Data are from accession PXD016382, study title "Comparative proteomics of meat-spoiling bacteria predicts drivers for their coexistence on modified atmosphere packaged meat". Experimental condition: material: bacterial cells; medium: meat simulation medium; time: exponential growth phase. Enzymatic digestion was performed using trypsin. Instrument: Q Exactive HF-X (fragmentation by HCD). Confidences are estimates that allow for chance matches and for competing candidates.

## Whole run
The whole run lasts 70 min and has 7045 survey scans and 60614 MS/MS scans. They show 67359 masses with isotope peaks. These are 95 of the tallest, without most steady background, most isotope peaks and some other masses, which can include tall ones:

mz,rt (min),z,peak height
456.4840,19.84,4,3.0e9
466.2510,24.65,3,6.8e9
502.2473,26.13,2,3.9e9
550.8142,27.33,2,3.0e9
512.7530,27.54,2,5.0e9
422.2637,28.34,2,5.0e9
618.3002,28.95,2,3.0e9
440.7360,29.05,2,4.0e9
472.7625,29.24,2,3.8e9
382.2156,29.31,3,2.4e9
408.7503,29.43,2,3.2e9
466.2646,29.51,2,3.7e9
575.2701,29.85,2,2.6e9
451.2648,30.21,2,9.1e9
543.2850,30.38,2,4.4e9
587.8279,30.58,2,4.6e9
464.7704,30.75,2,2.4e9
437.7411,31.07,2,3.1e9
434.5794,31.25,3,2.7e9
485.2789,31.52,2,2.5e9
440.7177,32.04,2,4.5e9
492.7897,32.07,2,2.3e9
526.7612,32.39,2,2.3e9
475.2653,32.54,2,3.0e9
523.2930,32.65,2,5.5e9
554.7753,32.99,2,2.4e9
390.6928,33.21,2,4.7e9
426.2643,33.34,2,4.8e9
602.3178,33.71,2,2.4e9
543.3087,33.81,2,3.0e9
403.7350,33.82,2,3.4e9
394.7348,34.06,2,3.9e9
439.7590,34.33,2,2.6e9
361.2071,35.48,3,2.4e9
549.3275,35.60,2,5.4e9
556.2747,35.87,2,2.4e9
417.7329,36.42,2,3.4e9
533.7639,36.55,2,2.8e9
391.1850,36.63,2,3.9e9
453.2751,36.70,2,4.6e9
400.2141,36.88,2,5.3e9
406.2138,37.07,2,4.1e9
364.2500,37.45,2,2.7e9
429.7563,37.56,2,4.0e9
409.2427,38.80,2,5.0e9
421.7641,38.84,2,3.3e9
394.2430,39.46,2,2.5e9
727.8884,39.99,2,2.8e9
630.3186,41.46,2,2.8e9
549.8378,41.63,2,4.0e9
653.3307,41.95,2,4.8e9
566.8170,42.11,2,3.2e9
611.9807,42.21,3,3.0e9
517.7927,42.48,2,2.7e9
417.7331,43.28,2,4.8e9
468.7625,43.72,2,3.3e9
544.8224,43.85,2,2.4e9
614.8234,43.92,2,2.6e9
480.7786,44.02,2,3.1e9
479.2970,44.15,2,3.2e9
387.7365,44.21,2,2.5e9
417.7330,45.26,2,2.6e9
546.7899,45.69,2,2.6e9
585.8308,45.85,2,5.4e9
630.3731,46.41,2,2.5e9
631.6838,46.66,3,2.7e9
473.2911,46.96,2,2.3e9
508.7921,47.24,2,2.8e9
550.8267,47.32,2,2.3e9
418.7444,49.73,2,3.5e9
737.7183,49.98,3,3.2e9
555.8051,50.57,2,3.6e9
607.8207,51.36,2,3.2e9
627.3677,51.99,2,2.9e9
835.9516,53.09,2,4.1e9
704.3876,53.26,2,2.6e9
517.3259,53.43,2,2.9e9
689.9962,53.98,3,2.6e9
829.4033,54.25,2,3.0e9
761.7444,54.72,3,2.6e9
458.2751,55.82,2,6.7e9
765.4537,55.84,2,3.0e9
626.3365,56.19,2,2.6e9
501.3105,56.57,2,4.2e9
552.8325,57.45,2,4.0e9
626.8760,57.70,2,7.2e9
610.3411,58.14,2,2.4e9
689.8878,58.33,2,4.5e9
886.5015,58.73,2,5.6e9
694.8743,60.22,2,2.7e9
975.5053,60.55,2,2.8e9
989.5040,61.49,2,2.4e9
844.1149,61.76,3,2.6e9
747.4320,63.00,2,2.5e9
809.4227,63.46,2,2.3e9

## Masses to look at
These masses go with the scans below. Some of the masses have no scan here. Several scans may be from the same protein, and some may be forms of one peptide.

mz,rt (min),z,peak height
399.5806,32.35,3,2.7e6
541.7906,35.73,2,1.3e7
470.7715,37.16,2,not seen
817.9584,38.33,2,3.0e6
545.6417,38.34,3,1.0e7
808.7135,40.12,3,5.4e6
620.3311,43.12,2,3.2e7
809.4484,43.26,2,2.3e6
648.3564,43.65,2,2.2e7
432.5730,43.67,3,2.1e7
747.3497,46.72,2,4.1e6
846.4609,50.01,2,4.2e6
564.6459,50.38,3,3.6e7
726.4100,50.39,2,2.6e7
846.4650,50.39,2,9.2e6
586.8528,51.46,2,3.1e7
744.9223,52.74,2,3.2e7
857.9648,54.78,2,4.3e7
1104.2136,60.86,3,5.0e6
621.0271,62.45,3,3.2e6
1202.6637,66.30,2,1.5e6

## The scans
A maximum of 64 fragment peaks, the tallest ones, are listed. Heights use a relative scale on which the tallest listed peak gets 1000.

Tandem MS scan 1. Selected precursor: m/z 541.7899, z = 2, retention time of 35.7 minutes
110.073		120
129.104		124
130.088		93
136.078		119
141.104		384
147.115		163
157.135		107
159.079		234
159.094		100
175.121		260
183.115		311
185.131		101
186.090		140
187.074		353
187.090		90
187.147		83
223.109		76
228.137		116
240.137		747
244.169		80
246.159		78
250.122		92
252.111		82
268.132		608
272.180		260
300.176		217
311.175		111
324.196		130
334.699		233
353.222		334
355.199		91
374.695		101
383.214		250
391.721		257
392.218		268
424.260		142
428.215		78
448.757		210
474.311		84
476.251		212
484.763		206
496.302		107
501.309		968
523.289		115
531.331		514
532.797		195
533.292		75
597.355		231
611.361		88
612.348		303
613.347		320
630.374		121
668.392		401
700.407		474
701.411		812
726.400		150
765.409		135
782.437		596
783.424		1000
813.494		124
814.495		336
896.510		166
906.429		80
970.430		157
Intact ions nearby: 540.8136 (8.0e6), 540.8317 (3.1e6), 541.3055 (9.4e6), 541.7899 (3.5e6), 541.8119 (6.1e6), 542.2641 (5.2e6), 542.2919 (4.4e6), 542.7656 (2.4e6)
Annotated peaks:
y1 +R 175.121
y2 +A 246.159
y4 +LH 496.302
y5 +T 597.355
y6 +E 726.400
y7 +G 783.424
y7^2 392.218
y8 +L 896.510
y8^2 448.757
b2 +DA 187.074
y7-H2O 765.409
a2 159.079
imm H 110.073
Match: DALGETLHAR - very strong, 99%
Source protein: VIT family protein (C122C_0151, A0ABM9V5X9)
Probable co-eluting peptide: LWNHGSVIR (2+, m/z 541.31): b2 300.176, y4 474.311, y5 531.331, y6 668.392, y7 782.437

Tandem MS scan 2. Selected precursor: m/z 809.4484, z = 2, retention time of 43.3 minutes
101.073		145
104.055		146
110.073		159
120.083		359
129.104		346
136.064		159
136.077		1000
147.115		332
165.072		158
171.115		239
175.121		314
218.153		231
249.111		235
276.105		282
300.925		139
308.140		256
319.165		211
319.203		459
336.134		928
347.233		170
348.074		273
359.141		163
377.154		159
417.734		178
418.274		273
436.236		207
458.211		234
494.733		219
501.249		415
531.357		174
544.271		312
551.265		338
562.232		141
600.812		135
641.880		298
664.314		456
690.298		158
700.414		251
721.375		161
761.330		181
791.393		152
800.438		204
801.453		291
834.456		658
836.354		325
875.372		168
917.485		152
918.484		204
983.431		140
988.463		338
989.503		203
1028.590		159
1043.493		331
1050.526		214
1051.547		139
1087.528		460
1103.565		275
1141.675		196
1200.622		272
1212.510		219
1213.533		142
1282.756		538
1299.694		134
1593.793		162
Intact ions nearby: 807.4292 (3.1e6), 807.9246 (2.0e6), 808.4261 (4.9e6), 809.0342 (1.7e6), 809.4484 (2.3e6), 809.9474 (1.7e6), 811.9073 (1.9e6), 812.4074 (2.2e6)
Annotated peaks:
y1 +K 147.115
y2 +A 218.153
y3 +T 319.203
y4 +V 418.274
y5 +I 531.357
y12 1282.756
y12^2 641.880
b3 +[Gln->pyro-Glu]-QSH 336.134
b5 +PE 562.232
b6 +Q 690.298
b7 +A 761.330
b8 +N 875.372
b9 +I 988.463
b9^2 494.733
b10 +V 1087.528
b10^2 544.271
b11 +I 1200.622
b11^2 600.812
b12 +V 1299.694
y1-H2O 129.104
a3 308.140
prec-H2O^2 800.438
imm Q 101.073
imm H 110.073
Match: [Gln->pyro-Glu]-QSHPEQANIVIVTAK - very strong, 99%
Source protein: DNA polymerase III polC-type (KIJ12_08020, A0A9Q3SY34)

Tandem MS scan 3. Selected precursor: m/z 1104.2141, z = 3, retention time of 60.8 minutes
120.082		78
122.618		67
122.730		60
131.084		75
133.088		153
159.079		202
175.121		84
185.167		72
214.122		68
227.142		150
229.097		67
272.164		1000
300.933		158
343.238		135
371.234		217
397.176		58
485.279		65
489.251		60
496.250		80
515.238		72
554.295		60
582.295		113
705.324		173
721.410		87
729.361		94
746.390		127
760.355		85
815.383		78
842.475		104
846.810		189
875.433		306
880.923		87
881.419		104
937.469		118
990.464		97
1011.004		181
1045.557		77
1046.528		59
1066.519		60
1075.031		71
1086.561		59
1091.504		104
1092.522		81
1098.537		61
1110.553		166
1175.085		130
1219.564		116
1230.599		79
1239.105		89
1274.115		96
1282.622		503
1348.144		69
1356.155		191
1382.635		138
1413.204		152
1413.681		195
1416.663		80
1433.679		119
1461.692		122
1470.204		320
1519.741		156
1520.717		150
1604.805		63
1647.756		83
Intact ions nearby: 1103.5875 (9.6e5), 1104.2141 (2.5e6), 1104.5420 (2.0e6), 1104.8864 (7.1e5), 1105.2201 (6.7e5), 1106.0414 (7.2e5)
Annotated peaks:
y1 +R 175.121
y4 +ENA 489.251
y6 +SE 705.324
y8 +GI 875.433
y9 +D 990.464
y10 +T 1091.504
y11 +Q 1219.564
y12 +Y 1382.635
y13^2 +H 760.355
y14 +Q 1647.756
y15^2 +I 880.923
y16^2 +L 937.469
y17^2 +F 1011.004
y18^2 +Q 1075.031
y19^2 +A 1110.553
y20^2 +E 1175.085
y21^2 +Q 1239.105
y22^2 +S 1282.622
y23^2 +F 1356.155
y25^2 +NN 1470.204
y26^2 +V 1519.741
b2 +SA 159.079
b3 +L 272.164
b4 +V 371.234
b5 +N 485.279
b7 +NF 746.390
y14-H2O^2 815.383
y18-NH3^2 1066.519
y21-NH3^2 1230.599
y22-NH3^2 1274.115
y25-NH3^2 1461.692
b6-NH3 582.295
b7-NH3 729.361
a2 131.084
a4 343.238
int(VN) 214.122
int(NN) 229.097
imm F 120.082
y15^2 iso1 881.419
Match: SALVNNFSQEAQFLIQHYQTDGISEENAR isolated at M+1 - very strong, 99%
Source protein: VIT family protein (C122C_0151, A0ABM9V5X9)

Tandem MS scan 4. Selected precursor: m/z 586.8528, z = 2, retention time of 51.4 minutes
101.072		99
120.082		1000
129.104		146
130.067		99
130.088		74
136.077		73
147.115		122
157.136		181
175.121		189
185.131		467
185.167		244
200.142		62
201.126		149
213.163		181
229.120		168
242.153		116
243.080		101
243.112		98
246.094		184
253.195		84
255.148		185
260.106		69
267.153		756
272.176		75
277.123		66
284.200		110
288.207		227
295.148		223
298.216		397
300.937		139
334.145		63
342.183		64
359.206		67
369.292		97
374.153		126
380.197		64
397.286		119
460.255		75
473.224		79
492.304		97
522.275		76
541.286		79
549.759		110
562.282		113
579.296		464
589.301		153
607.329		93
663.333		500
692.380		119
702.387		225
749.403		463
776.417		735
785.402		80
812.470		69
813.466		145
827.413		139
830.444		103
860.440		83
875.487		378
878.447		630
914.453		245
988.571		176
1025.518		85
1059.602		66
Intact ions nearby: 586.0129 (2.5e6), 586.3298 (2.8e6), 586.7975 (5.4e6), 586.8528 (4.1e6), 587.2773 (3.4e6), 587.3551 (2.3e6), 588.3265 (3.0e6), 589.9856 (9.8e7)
Annotated peaks:
y1 +R 175.121
y4 +QMQ 562.282
y5 +T 663.333
y6 +L 776.417
y7 +V 875.487
y8 +L 988.571
y9 +A 1059.602
b2 +LA 185.131
b3 +L 298.216
b4 +V 397.286
y6-NH3^2 380.197
a2 157.136
a4 369.292
int(ALV) 284.200
imm Q 101.072
Match: LALVLTQMQR - very strong, 99%
Source protein: DNA polymerase III polC-type (KIJ12_08020, A0A9Q3SY34)
Probable co-eluting peptide: FFEGLGYSPR (2+, m/z 586.80): y2 272.176, b2 295.148, y3 359.206, y4 522.275, y5 579.296, y6 692.380, y7 749.403, y8 878.447, y9 1025.518

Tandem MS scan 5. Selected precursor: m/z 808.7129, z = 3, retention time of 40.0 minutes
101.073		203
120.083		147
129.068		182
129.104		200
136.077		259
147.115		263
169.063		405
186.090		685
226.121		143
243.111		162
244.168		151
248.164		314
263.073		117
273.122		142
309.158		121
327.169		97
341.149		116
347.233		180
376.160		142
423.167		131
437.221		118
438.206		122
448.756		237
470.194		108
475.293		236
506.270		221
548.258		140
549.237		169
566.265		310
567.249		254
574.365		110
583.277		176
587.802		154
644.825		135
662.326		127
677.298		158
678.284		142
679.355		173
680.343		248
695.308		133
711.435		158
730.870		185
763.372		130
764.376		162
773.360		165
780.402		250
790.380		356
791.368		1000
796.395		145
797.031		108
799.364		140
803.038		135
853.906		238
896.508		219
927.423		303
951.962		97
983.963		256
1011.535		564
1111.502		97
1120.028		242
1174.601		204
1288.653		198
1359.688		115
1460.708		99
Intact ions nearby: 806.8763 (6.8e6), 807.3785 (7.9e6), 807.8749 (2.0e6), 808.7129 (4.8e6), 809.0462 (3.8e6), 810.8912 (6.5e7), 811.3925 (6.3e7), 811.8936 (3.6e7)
Annotated peaks: no assignments
Match: no confident match

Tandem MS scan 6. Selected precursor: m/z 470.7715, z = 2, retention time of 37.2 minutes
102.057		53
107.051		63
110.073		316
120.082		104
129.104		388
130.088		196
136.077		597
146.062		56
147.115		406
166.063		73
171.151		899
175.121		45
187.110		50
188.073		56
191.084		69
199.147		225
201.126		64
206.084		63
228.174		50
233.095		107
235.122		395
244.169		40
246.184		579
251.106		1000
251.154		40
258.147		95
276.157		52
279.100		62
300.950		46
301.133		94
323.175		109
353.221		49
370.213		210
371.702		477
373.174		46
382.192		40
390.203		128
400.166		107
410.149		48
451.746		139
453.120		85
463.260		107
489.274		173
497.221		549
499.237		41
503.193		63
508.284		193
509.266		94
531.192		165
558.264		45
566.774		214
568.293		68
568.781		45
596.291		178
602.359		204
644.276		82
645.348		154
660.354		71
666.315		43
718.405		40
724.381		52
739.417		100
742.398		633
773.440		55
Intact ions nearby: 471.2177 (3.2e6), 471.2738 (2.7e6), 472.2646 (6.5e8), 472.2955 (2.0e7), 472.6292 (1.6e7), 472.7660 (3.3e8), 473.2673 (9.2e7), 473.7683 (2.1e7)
Annotated peaks:
y1 +K 147.115
y2 +V 246.184
y4 +FD 508.284
y5 +H 645.348
y5^2 323.175
y6 +P 742.398
y6^2 371.702
b2 +VV 199.147
y1-H2O 129.104
y1-NH3 130.088
y2-H2O 228.174
y6-H2O 724.381
a2 171.151
int(PHF) 382.192
int(HFD) 400.166
int(PHFD) 497.221
int(HFDV) 499.237
int(PHFDV) 596.291
imm H 110.073
imm F 120.082
Match: VVPHFDVK - strong, 90%
Source protein: DNA polymerase III polC-type (KIJ12_08020, A0A9Q3SY34)

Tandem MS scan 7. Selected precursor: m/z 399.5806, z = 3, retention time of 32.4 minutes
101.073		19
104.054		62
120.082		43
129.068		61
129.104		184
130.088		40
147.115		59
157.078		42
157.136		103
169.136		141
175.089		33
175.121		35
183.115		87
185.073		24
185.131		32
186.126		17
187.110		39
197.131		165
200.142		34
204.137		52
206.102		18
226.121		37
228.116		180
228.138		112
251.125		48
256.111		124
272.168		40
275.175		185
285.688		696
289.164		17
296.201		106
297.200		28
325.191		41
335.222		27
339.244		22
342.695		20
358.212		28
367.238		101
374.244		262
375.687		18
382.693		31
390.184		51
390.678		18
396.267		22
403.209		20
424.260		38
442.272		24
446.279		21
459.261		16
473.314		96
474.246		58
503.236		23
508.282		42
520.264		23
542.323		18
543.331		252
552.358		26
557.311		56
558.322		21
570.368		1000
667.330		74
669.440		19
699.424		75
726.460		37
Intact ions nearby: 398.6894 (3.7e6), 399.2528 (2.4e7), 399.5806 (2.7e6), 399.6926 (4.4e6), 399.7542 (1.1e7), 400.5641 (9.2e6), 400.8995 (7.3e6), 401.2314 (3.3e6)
Annotated peaks:
y1 +R 175.121
y6 699.424
y10^2 542.323
b2 +LA 185.131
y3-NH3 358.212
a2 157.136
Match: LAANKPLNSIR - very weak, 20% / NIILRGAPGTGK - very weak, 5%
Different peptides fit this precursor.
Source protein: PTS system, cellobiose-specific IIC component (C122C_1296, A0ABM9V1G4), if the peptide is right

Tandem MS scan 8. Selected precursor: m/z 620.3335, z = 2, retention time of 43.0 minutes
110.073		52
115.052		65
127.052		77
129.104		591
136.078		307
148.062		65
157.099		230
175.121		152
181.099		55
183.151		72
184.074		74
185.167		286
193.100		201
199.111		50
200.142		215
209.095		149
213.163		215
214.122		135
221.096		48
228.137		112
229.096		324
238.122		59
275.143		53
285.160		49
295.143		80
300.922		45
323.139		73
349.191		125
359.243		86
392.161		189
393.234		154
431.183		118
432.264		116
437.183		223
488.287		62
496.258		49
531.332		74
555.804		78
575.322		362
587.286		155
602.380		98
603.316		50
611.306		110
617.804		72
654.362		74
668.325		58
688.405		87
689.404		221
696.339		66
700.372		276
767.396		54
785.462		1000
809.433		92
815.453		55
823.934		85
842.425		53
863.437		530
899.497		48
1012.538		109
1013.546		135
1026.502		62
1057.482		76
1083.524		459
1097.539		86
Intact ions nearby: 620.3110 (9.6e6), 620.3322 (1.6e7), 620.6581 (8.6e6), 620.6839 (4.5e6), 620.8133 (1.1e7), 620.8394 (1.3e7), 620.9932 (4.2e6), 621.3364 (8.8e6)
Annotated peaks:
y1 +R 175.121
y3 +AI 359.243
y4 +E 488.287
y5 +S 575.322
y6 +I 688.405
y7 +P 785.462
y7^2 393.234
y8 +N 899.497
y10 +GG 1013.546
y11^2 +P 555.804
b2-H2O 209.095
b4-H2O 323.139
b5-H2O 437.183
a2 199.111
int(GGN) 229.096
Match: EPGGNPISEAIR - strong, 90%
Source protein: Thymidylate kinase (tmk, A0A9Q3SU05)
Probable co-eluting peptide: GVGYYLRPDAE (2+, m/z 620.31): y1 148.062, b2 157.099, b3 214.122, y4 431.183, y5 587.286, y6 700.372, b7 809.433, y7 863.437, y8 1026.502, y9 1083.524

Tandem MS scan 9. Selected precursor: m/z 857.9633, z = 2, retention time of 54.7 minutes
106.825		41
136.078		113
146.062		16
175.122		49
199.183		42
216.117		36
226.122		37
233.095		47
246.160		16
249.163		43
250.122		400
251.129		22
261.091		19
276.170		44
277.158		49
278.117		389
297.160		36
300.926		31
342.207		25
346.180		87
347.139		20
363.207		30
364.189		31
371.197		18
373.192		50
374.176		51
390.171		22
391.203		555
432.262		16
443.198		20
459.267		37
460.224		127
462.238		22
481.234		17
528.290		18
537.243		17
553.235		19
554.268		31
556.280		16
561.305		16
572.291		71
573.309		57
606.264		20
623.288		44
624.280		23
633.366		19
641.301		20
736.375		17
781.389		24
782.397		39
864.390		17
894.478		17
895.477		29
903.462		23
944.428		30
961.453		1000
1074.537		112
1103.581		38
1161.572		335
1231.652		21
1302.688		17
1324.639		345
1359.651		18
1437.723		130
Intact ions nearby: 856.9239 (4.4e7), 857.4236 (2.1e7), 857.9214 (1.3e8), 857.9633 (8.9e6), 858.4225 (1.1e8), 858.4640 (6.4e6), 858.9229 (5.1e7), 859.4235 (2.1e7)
Annotated peaks:
y1 +R 175.122
y2 +T 276.170
y3 +D 391.203
y4 +A 462.238
y5 +V 561.305
y8 +DQV 903.462
y10 +SL 1103.581
y11 +Q 1231.652
y12 +A 1302.688
b3 +IID 342.207
y3-H2O 373.192
y3-NH3 374.176
y14-NH3^2 736.375
a2 199.183
Match: IIDAAQSLDQVVADTR - strong, 90%
Source protein: Thymidylate kinase (tmk, A0A9Q3SU05)

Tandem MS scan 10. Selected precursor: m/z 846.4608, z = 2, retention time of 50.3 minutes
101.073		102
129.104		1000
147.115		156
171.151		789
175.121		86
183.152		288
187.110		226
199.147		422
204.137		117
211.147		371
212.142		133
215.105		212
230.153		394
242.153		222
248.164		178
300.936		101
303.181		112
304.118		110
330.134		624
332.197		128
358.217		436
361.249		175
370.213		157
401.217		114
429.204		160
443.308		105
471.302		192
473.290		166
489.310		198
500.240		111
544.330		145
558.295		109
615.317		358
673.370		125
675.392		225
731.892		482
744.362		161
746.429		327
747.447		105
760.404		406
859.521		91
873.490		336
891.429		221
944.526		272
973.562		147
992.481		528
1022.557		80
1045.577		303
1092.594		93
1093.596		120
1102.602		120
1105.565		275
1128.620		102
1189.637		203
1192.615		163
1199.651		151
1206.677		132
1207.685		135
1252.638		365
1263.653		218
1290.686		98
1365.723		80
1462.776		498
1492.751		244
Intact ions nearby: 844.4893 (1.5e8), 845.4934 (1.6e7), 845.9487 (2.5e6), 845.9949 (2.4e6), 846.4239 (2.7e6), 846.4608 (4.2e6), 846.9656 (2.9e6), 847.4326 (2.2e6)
Annotated peaks:
y1 +K 147.115
y2 +G 204.137
y4 +GA 332.197
y6 +PE 558.295
y7 +G 615.317
y8 +E 744.362
y9 +F 891.429
y10 +T 992.481
y11 +I 1105.565
y12 +F 1252.638
y13 +L 1365.723
y14 +P 1462.776
y14^2 731.892
b2 +TK 230.153
y1-H2O 129.104
y2-NH3 187.110
b2-H2O 212.142
int(PLF) 358.217
int(PLFI) 471.302
Match: TKPLFITFEGPEGAGK - strong, 90%
Source protein: Thymidylate kinase (tmk, A0A9Q3SU05)
Probable co-eluting peptide: VVSDTSENIAWQLTK (2+, m/z 845.95): b2 199.147, y2 248.164, y3 361.249, y4 489.310, y5 675.392, y6 746.429, y8 973.562, y9 1102.602, y10 1189.637, y11 1290.686, y13 1492.751

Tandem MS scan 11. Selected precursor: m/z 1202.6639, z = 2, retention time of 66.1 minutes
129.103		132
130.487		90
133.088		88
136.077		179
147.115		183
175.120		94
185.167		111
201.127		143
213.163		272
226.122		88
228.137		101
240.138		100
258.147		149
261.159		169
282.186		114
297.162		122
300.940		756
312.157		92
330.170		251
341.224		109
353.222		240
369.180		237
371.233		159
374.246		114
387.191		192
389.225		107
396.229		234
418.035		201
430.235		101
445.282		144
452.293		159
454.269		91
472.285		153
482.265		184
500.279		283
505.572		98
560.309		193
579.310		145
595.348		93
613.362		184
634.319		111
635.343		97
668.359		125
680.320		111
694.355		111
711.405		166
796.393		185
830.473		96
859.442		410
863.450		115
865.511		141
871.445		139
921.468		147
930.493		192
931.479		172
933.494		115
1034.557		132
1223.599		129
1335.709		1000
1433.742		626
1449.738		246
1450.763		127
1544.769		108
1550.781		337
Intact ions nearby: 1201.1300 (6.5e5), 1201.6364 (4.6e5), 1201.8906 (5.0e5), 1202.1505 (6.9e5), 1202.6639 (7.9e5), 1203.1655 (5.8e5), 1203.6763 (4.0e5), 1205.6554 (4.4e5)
Annotated peaks: no assignments
Match: unassigned

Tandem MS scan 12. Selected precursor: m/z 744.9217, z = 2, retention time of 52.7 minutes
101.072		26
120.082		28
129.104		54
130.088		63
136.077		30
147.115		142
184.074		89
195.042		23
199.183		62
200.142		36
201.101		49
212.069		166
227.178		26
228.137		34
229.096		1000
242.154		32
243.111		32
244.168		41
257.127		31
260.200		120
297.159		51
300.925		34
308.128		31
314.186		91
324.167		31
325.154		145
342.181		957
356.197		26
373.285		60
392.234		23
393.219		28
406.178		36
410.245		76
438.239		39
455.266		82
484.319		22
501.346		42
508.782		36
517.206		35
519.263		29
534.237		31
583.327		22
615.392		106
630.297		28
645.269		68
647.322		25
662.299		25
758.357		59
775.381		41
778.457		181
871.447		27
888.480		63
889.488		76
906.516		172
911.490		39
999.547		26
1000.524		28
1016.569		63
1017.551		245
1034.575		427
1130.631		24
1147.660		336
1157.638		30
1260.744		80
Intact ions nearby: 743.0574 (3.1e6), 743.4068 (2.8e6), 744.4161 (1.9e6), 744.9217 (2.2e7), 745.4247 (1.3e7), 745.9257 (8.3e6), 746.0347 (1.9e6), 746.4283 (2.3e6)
Annotated peaks:
y1 +K 147.115
y2 +L 260.200
y3 +I 373.285
y4 +Q 501.346
y5 +N 615.392
y6 +Y 778.457
y7 +Q 906.516
y8 +Q 1034.575
y9 +I 1147.660
y10 +L 1260.744
b2 +NN 229.096
b3 +L 342.181
b4 +I 455.266
b5 +Q 583.327
y1-H2O 129.104
y1-NH3 130.088
y4-NH3 484.319
y7-NH3 889.488
y8-NH3 1017.551
y9-NH3 1130.631
b2-NH3 212.069
b3-H2O 324.167
b3-NH3 325.154
b4-NH3 438.239
a2 201.101
a3 314.186
int(LI-CO) 199.183
int(NL-CO) 200.142
int(LI) 227.178
int(NL) 228.137
int(IQ) 242.154
int(NQ) 243.111
int(QQ) 257.127
int(NQI) 356.197
int(QYN) 406.178
int(YNQI) 519.263
int(QQYN) 534.237
imm Q 101.072
imm Y 136.077
Match: NNLIQQYNQILK - very strong, 99%
Source protein: DNA polymerase III polC-type (KIJ12_08020, A0A9Q3SY34)

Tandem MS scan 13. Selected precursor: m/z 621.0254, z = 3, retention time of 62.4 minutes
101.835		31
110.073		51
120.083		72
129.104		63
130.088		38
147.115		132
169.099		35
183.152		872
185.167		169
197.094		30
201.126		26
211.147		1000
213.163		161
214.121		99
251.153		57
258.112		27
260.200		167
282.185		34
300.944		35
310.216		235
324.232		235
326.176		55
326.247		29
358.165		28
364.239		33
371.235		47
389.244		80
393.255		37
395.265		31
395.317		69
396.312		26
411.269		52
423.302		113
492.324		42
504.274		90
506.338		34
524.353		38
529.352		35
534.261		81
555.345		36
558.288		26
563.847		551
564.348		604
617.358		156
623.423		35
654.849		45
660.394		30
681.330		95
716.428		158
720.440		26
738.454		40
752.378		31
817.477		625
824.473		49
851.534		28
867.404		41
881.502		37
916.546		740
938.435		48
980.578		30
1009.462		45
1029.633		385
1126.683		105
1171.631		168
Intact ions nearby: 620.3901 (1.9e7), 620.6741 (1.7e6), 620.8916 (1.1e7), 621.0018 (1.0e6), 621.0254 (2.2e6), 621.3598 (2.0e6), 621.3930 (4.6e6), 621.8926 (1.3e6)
Annotated peaks:
y4 529.352
y5 +M 660.394
y10 1171.631
y11^2 +H 654.849
y14^2 +LIL 824.473
y15^2 +N 881.502
b2 +VN 214.121
b2-NH3 197.094
imm H 110.073
Match: VNLILHPADDLMQILR - strong, 90%
Source protein: Fructose permease (C122C_0950, A0A9Q3SZ56)
Probable co-eluting peptide: LPIVTVLDELK (2+, m/z 620.39): y1 147.115, b2 211.147, y2 260.200, b3 324.232, y3 389.244, b4 423.302, y4 504.274, b5 524.353, y5 617.358, b6 623.423, y6 716.428, y7 817.477, b8 851.534, y8 916.546, b9 980.578, y9 1029.633, y10 1126.683

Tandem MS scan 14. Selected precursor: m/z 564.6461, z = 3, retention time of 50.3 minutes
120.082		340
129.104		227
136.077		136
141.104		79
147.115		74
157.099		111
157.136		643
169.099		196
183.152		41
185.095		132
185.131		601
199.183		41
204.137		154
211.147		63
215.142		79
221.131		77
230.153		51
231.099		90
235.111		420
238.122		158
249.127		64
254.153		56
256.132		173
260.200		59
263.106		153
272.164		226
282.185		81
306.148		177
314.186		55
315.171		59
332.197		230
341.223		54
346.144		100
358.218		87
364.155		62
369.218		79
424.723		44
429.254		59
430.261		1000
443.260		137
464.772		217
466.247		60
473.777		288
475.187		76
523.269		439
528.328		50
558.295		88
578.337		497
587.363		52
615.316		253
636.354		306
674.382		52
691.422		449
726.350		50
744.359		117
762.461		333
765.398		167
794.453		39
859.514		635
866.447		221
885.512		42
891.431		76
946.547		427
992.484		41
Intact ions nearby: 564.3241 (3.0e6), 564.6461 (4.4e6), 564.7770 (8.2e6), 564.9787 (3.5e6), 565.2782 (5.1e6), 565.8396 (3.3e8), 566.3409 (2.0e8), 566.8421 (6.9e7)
The same neutral mass as scan 10, at another charge and at about the same time. Shared peaks include that scan's y1, y2, y4, y6, y7, y8, y9 and y10.
Annotated peaks:
y1 +K 147.115
y2 +G 204.137
y4 +GA 332.197
y6 +PE 558.295
y7 +G 615.316
y8 +E 744.359
y9 +F 891.431
y10 +T 992.484
b2 +TK 230.153
b5 +PLF 587.363
y1-H2O 129.104
y4-H2O 314.186
y4-NH3 315.171
y8-H2O 726.350
imm F 120.082
Match: TKPLFITFEGPEGAGK - strong, 90%
Source protein: Thymidylate kinase (tmk, A0A9Q3SU05)
Probable co-eluting peptide: DFTELGSGFR (2+, m/z 564.78): b2 263.106, b3 364.155, y4 466.247, y5 523.269, y6 636.354, y7 765.398, y8 866.447

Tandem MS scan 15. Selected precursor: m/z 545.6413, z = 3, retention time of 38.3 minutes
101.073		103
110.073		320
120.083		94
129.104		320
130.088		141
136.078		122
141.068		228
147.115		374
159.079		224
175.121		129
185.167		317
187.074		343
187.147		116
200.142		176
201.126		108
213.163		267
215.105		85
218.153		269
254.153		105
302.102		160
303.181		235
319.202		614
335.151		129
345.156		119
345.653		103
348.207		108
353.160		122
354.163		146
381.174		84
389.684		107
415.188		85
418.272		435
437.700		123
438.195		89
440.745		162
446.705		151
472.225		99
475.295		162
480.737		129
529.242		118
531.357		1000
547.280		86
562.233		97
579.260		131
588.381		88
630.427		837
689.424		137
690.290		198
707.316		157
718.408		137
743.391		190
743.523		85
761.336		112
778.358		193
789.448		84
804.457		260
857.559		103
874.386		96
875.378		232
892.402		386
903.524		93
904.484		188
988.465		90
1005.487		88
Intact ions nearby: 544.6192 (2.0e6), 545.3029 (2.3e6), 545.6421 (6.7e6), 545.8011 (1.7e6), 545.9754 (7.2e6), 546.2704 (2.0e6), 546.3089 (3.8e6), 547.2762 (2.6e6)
Relative to scan 2, this peptide measures about 17.02 Da heavier. The peaks in common include that scan's y1, y2, y3, y4 and y5. Shifted by that mass: scan 2's b3 to 353.160, b5 to 579.260, b6 to 707.316, b7 to 778.358, b8 to 892.402.
Annotated peaks:
y1 +K 147.115
y2 +A 218.153
y3 +T 319.202
y4 +V 418.272
y5 +I 531.357
y6 +V 630.427
y8 +NI 857.559
b3 +QSH 353.160
b5 +PE 579.260
b6 +Q 707.316
b6^2 354.163
b7 +A 778.358
b7^2 389.684
b8 +N 892.402
b8^2 446.705
b9 +I 1005.487
y1-H2O 129.104
y1-NH3 130.088
y2-H2O 200.142
y2-NH3 201.126
b3-H2O 335.151
b5-NH3 562.233
b6-NH3 690.290
b6-H2O^2 345.156
b6-NH3^2 345.653
b7-NH3 761.336
b7-NH3^2 381.174
b8-H2O 874.386
b8-NH3 875.378
b8-H2O^2 437.700
b8-NH3^2 438.195
b9-NH3 988.465
a1 101.073
int(IV-CO) 185.167
int(IV) 213.163
imm H 110.073
Match: QSHPEQANIVIVTAK - very strong, 99%
Source protein: DNA polymerase III polC-type (KIJ12_08020, A0A9Q3SY34)

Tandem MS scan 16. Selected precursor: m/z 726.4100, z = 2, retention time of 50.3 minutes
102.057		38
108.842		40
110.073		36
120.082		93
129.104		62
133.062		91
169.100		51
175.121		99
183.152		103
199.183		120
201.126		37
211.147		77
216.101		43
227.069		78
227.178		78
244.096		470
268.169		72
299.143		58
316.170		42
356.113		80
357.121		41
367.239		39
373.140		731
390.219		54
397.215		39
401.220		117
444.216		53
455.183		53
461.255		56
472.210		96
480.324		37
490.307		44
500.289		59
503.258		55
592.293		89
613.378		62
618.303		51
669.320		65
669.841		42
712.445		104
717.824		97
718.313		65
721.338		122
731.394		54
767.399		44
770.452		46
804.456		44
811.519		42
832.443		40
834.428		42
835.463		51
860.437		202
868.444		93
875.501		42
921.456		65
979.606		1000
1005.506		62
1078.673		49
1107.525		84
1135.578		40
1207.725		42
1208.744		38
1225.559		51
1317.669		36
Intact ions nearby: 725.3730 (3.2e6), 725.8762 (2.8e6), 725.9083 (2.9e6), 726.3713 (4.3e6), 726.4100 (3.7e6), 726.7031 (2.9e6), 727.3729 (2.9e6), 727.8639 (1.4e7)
Annotated peaks:
y1 +R 175.121
y3 +PE 401.220
y4 +V 500.289
y5 +I 613.378
y6 +V 712.445
y7 +V 811.519
y9 +PA 979.606
y9^2 490.307
y10 +V 1078.673
y11 +E 1207.725
b2 +DQ 244.096
b3 +E 373.140
b4 +V 472.210
b2-NH3 227.069
b3-NH3 356.113
b4-NH3 455.183
a2 216.101
a4 444.216
int(PA) 169.100
int(VPA) 268.169
int(VPAV) 367.239
int(EVPA) 397.215
int(PAVVI) 480.324
imm E 102.057
Match: DQEVPAVVIVPER isolated at M+1 - very strong, 99%
Source protein: DNA polymerase III polC-type (KIJ12_08020, A0A9Q3SY34)

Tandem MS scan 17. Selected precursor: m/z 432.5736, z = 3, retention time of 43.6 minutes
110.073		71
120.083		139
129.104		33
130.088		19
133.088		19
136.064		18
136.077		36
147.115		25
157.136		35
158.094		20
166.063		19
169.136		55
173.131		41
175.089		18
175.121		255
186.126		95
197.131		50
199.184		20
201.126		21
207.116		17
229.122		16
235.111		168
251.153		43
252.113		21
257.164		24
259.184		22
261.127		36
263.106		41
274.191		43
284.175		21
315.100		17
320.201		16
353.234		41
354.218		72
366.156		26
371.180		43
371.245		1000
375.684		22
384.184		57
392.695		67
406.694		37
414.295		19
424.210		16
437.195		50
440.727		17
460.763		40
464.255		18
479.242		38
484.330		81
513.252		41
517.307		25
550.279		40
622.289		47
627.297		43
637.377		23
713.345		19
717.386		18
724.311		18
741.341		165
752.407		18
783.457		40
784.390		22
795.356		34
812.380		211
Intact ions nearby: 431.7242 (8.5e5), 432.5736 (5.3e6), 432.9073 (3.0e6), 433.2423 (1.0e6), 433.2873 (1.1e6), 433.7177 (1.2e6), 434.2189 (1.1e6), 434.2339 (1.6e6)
Annotated peaks:
y1 +R 175.121
y2 +V 274.191
y3 +P 371.245
y3^2 186.126
y4 +I 484.330
y7 +NNA 783.457
y8^2 +H 460.763
y9^2 +I 517.307
b2 +DF 263.106
b4 +IH 513.252
b5 +N 627.297
b6 +N 741.341
b7 +A 812.380
b7^2 406.694
y1-NH3 158.094
y2-NH3 257.164
y3-H2O 353.234
y3-NH3 354.218
b6-NH3 724.311
b7-NH3 795.356
a2 235.111
a6 713.345
a7 784.390
int(PV-CO) 169.136
int(PV) 197.131
int(IH) 251.153
int(HN) 252.113
int(HNN) 366.156
int(HNNA) 437.195
int(IHNN) 479.242
imm H 110.073
imm F 120.083
Match: DFIHNNAIPVR - very strong, 99%
Source protein: DNA polymerase III polC-type (KIJ12_08020, A0A9Q3SY34)

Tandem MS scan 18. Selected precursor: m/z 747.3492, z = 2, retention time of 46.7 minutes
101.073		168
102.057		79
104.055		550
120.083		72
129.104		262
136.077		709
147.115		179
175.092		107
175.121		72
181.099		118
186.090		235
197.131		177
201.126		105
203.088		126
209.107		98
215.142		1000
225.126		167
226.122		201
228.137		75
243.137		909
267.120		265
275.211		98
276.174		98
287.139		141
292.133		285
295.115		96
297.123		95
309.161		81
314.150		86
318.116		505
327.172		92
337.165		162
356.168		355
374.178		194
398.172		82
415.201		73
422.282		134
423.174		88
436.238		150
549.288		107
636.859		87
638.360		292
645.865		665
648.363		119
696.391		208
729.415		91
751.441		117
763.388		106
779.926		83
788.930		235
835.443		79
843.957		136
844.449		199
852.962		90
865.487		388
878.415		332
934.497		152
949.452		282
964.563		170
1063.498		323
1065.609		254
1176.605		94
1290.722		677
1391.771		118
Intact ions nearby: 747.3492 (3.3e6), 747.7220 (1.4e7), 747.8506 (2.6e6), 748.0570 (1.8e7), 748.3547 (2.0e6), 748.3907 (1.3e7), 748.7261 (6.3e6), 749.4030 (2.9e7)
Annotated peaks:
y1 +R 175.121
y7 878.415
y9 +AN 1063.498
b2 +EL 243.137
b3 +M 374.178
b2-H2O 225.126
b3-H2O 356.168
a1 102.057
a2 215.142
imm M 104.055
Match: ELMGANNTVEEMR - weak, 60%
Source protein: Amidophosphoribosyltransferase (purF, A0AB35FYX8), if the peptide is right
Probable co-eluting peptide: MADLNANDVTAAMR (2+, m/z 746.86): b2 203.088, b3 318.116, y5 549.288, y6 648.363, y7 763.388

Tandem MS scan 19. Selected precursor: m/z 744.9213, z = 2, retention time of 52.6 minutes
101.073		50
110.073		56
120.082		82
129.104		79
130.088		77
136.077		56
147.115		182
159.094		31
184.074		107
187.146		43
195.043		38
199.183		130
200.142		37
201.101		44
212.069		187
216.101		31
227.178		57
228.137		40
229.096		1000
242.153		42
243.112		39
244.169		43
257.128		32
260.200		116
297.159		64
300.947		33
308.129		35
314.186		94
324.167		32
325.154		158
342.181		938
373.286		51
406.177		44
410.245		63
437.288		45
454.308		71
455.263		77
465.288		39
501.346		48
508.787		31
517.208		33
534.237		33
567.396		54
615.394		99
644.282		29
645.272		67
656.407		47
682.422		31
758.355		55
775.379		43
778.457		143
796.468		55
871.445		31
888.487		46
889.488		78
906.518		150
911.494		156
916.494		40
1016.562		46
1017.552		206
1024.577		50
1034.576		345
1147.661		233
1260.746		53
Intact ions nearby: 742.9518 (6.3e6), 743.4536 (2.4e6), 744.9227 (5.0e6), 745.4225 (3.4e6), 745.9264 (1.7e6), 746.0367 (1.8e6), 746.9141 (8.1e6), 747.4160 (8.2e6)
The same precursor as scan 12 and at about the same time. Recurring here: scan 12's y3, y4, y5, y6, y7, y8, y9 and y10.
Annotated peaks:
y1 +K 147.115
y2 +L 260.200
y3 +I 373.286
y4 +Q 501.346
y5 +N 615.394
y6 +Y 778.457
y7 +Q 906.518
y8 +Q 1034.576
y9 +I 1147.661
y10 +L 1260.746
b2 +NN 229.096
b3 +L 342.181
b4 +I 455.263
y1-H2O 129.104
y1-NH3 130.088
y7-NH3 889.488
y8-NH3 1017.552
b2-NH3 212.069
b3-NH3 325.154
a2 201.101
a3 314.186
int(LI-CO) 199.183
int(NL-CO) 200.142
int(LI) 227.178
int(NL) 228.137
int(IQ) 242.153
int(NQ) 243.112
int(QQ) 257.128
int(QYN) 406.177
int(QQYN) 534.237
imm Q 101.073
imm Y 136.077
Match: NNLIQQYNQILK - very strong, 99%
Source protein: DNA polymerase III polC-type (KIJ12_08020, A0A9Q3SY34)

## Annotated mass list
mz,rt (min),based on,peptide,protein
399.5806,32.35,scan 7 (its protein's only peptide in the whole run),LAANKPLNSIR (only a guess),"PTS system, cellobiose-specific IIC component (A0ABM9V1G4), if the peptide is right (rests on one peptide)"
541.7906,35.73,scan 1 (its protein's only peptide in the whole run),DALGETLHAR,VIT family protein (A0ABM9V5X9) (rests on one peptide)
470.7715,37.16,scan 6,VVPHFDVK,DNA polymerase III polC-type (A0A9Q3SY34)
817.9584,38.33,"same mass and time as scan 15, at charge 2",QSHPEQANIVIVTAK,DNA polymerase III polC-type (A0A9Q3SY34)
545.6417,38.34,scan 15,QSHPEQANIVIVTAK,DNA polymerase III polC-type (A0A9Q3SY34)
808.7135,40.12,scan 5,unlabelled,-
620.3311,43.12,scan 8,EPGGNPISEAIR,tmk
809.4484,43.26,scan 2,[Gln->pyro-Glu]-QSHPEQANIVIVTAK,DNA polymerase III polC-type (A0A9Q3SY34)
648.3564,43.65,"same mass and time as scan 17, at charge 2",DFIHNNAIPVR,DNA polymerase III polC-type (A0A9Q3SY34)
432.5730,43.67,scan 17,DFIHNNAIPVR,DNA polymerase III polC-type (A0A9Q3SY34)
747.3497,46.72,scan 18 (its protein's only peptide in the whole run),ELMGANNTVEEMR (uncertain),"purF, if the peptide is right (rests on one peptide)"
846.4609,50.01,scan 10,TKPLFITFEGPEGAGK,tmk
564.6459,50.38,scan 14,TKPLFITFEGPEGAGK,tmk
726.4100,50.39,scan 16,DQEVPAVVIVPER isolated at M+1,DNA polymerase III polC-type (A0A9Q3SY34)
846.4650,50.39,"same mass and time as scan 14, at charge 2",TKPLFITFEGPEGAGK,tmk
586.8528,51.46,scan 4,LALVLTQMQR,DNA polymerase III polC-type (A0A9Q3SY34)
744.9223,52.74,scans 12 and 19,NNLIQQYNQILK,DNA polymerase III polC-type (A0A9Q3SY34)
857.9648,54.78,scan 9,IIDAAQSLDQVVADTR,tmk
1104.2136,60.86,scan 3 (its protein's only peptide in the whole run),SALVNNFSQEAQFLIQHYQTDGISEENAR isolated at M+1,VIT family protein (A0ABM9V5X9) (rests on one peptide)
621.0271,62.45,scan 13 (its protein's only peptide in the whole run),VNLILHPADDLMQILR,Fructose permease (A0A9Q3SZ56) (rests on one peptide)
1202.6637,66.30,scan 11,unlabelled,-

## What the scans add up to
- Scans 1 and 3: 2 peptides of VIT family protein (C122C_0151, A0ABM9V5X9). These scans cover residues 82-110 and 120-129 of its 224 residues.
- Scans 2, 4, 6, 12, 15, 16, 17 and 19: 6 peptides of DNA polymerase III polC-type (KIJ12_08020, A0A9Q3SY34). These scans cover residues 627-637, 703-717, 726-738, 747-756 and 780-799 of its 801 residues.
- Scans 8, 9, 10 and 14: 3 peptides of Thymidylate kinase (tmk, A0A9Q3SU05). These scans cover residues 2-17, 41-52 and 187-202 of its 214 residues.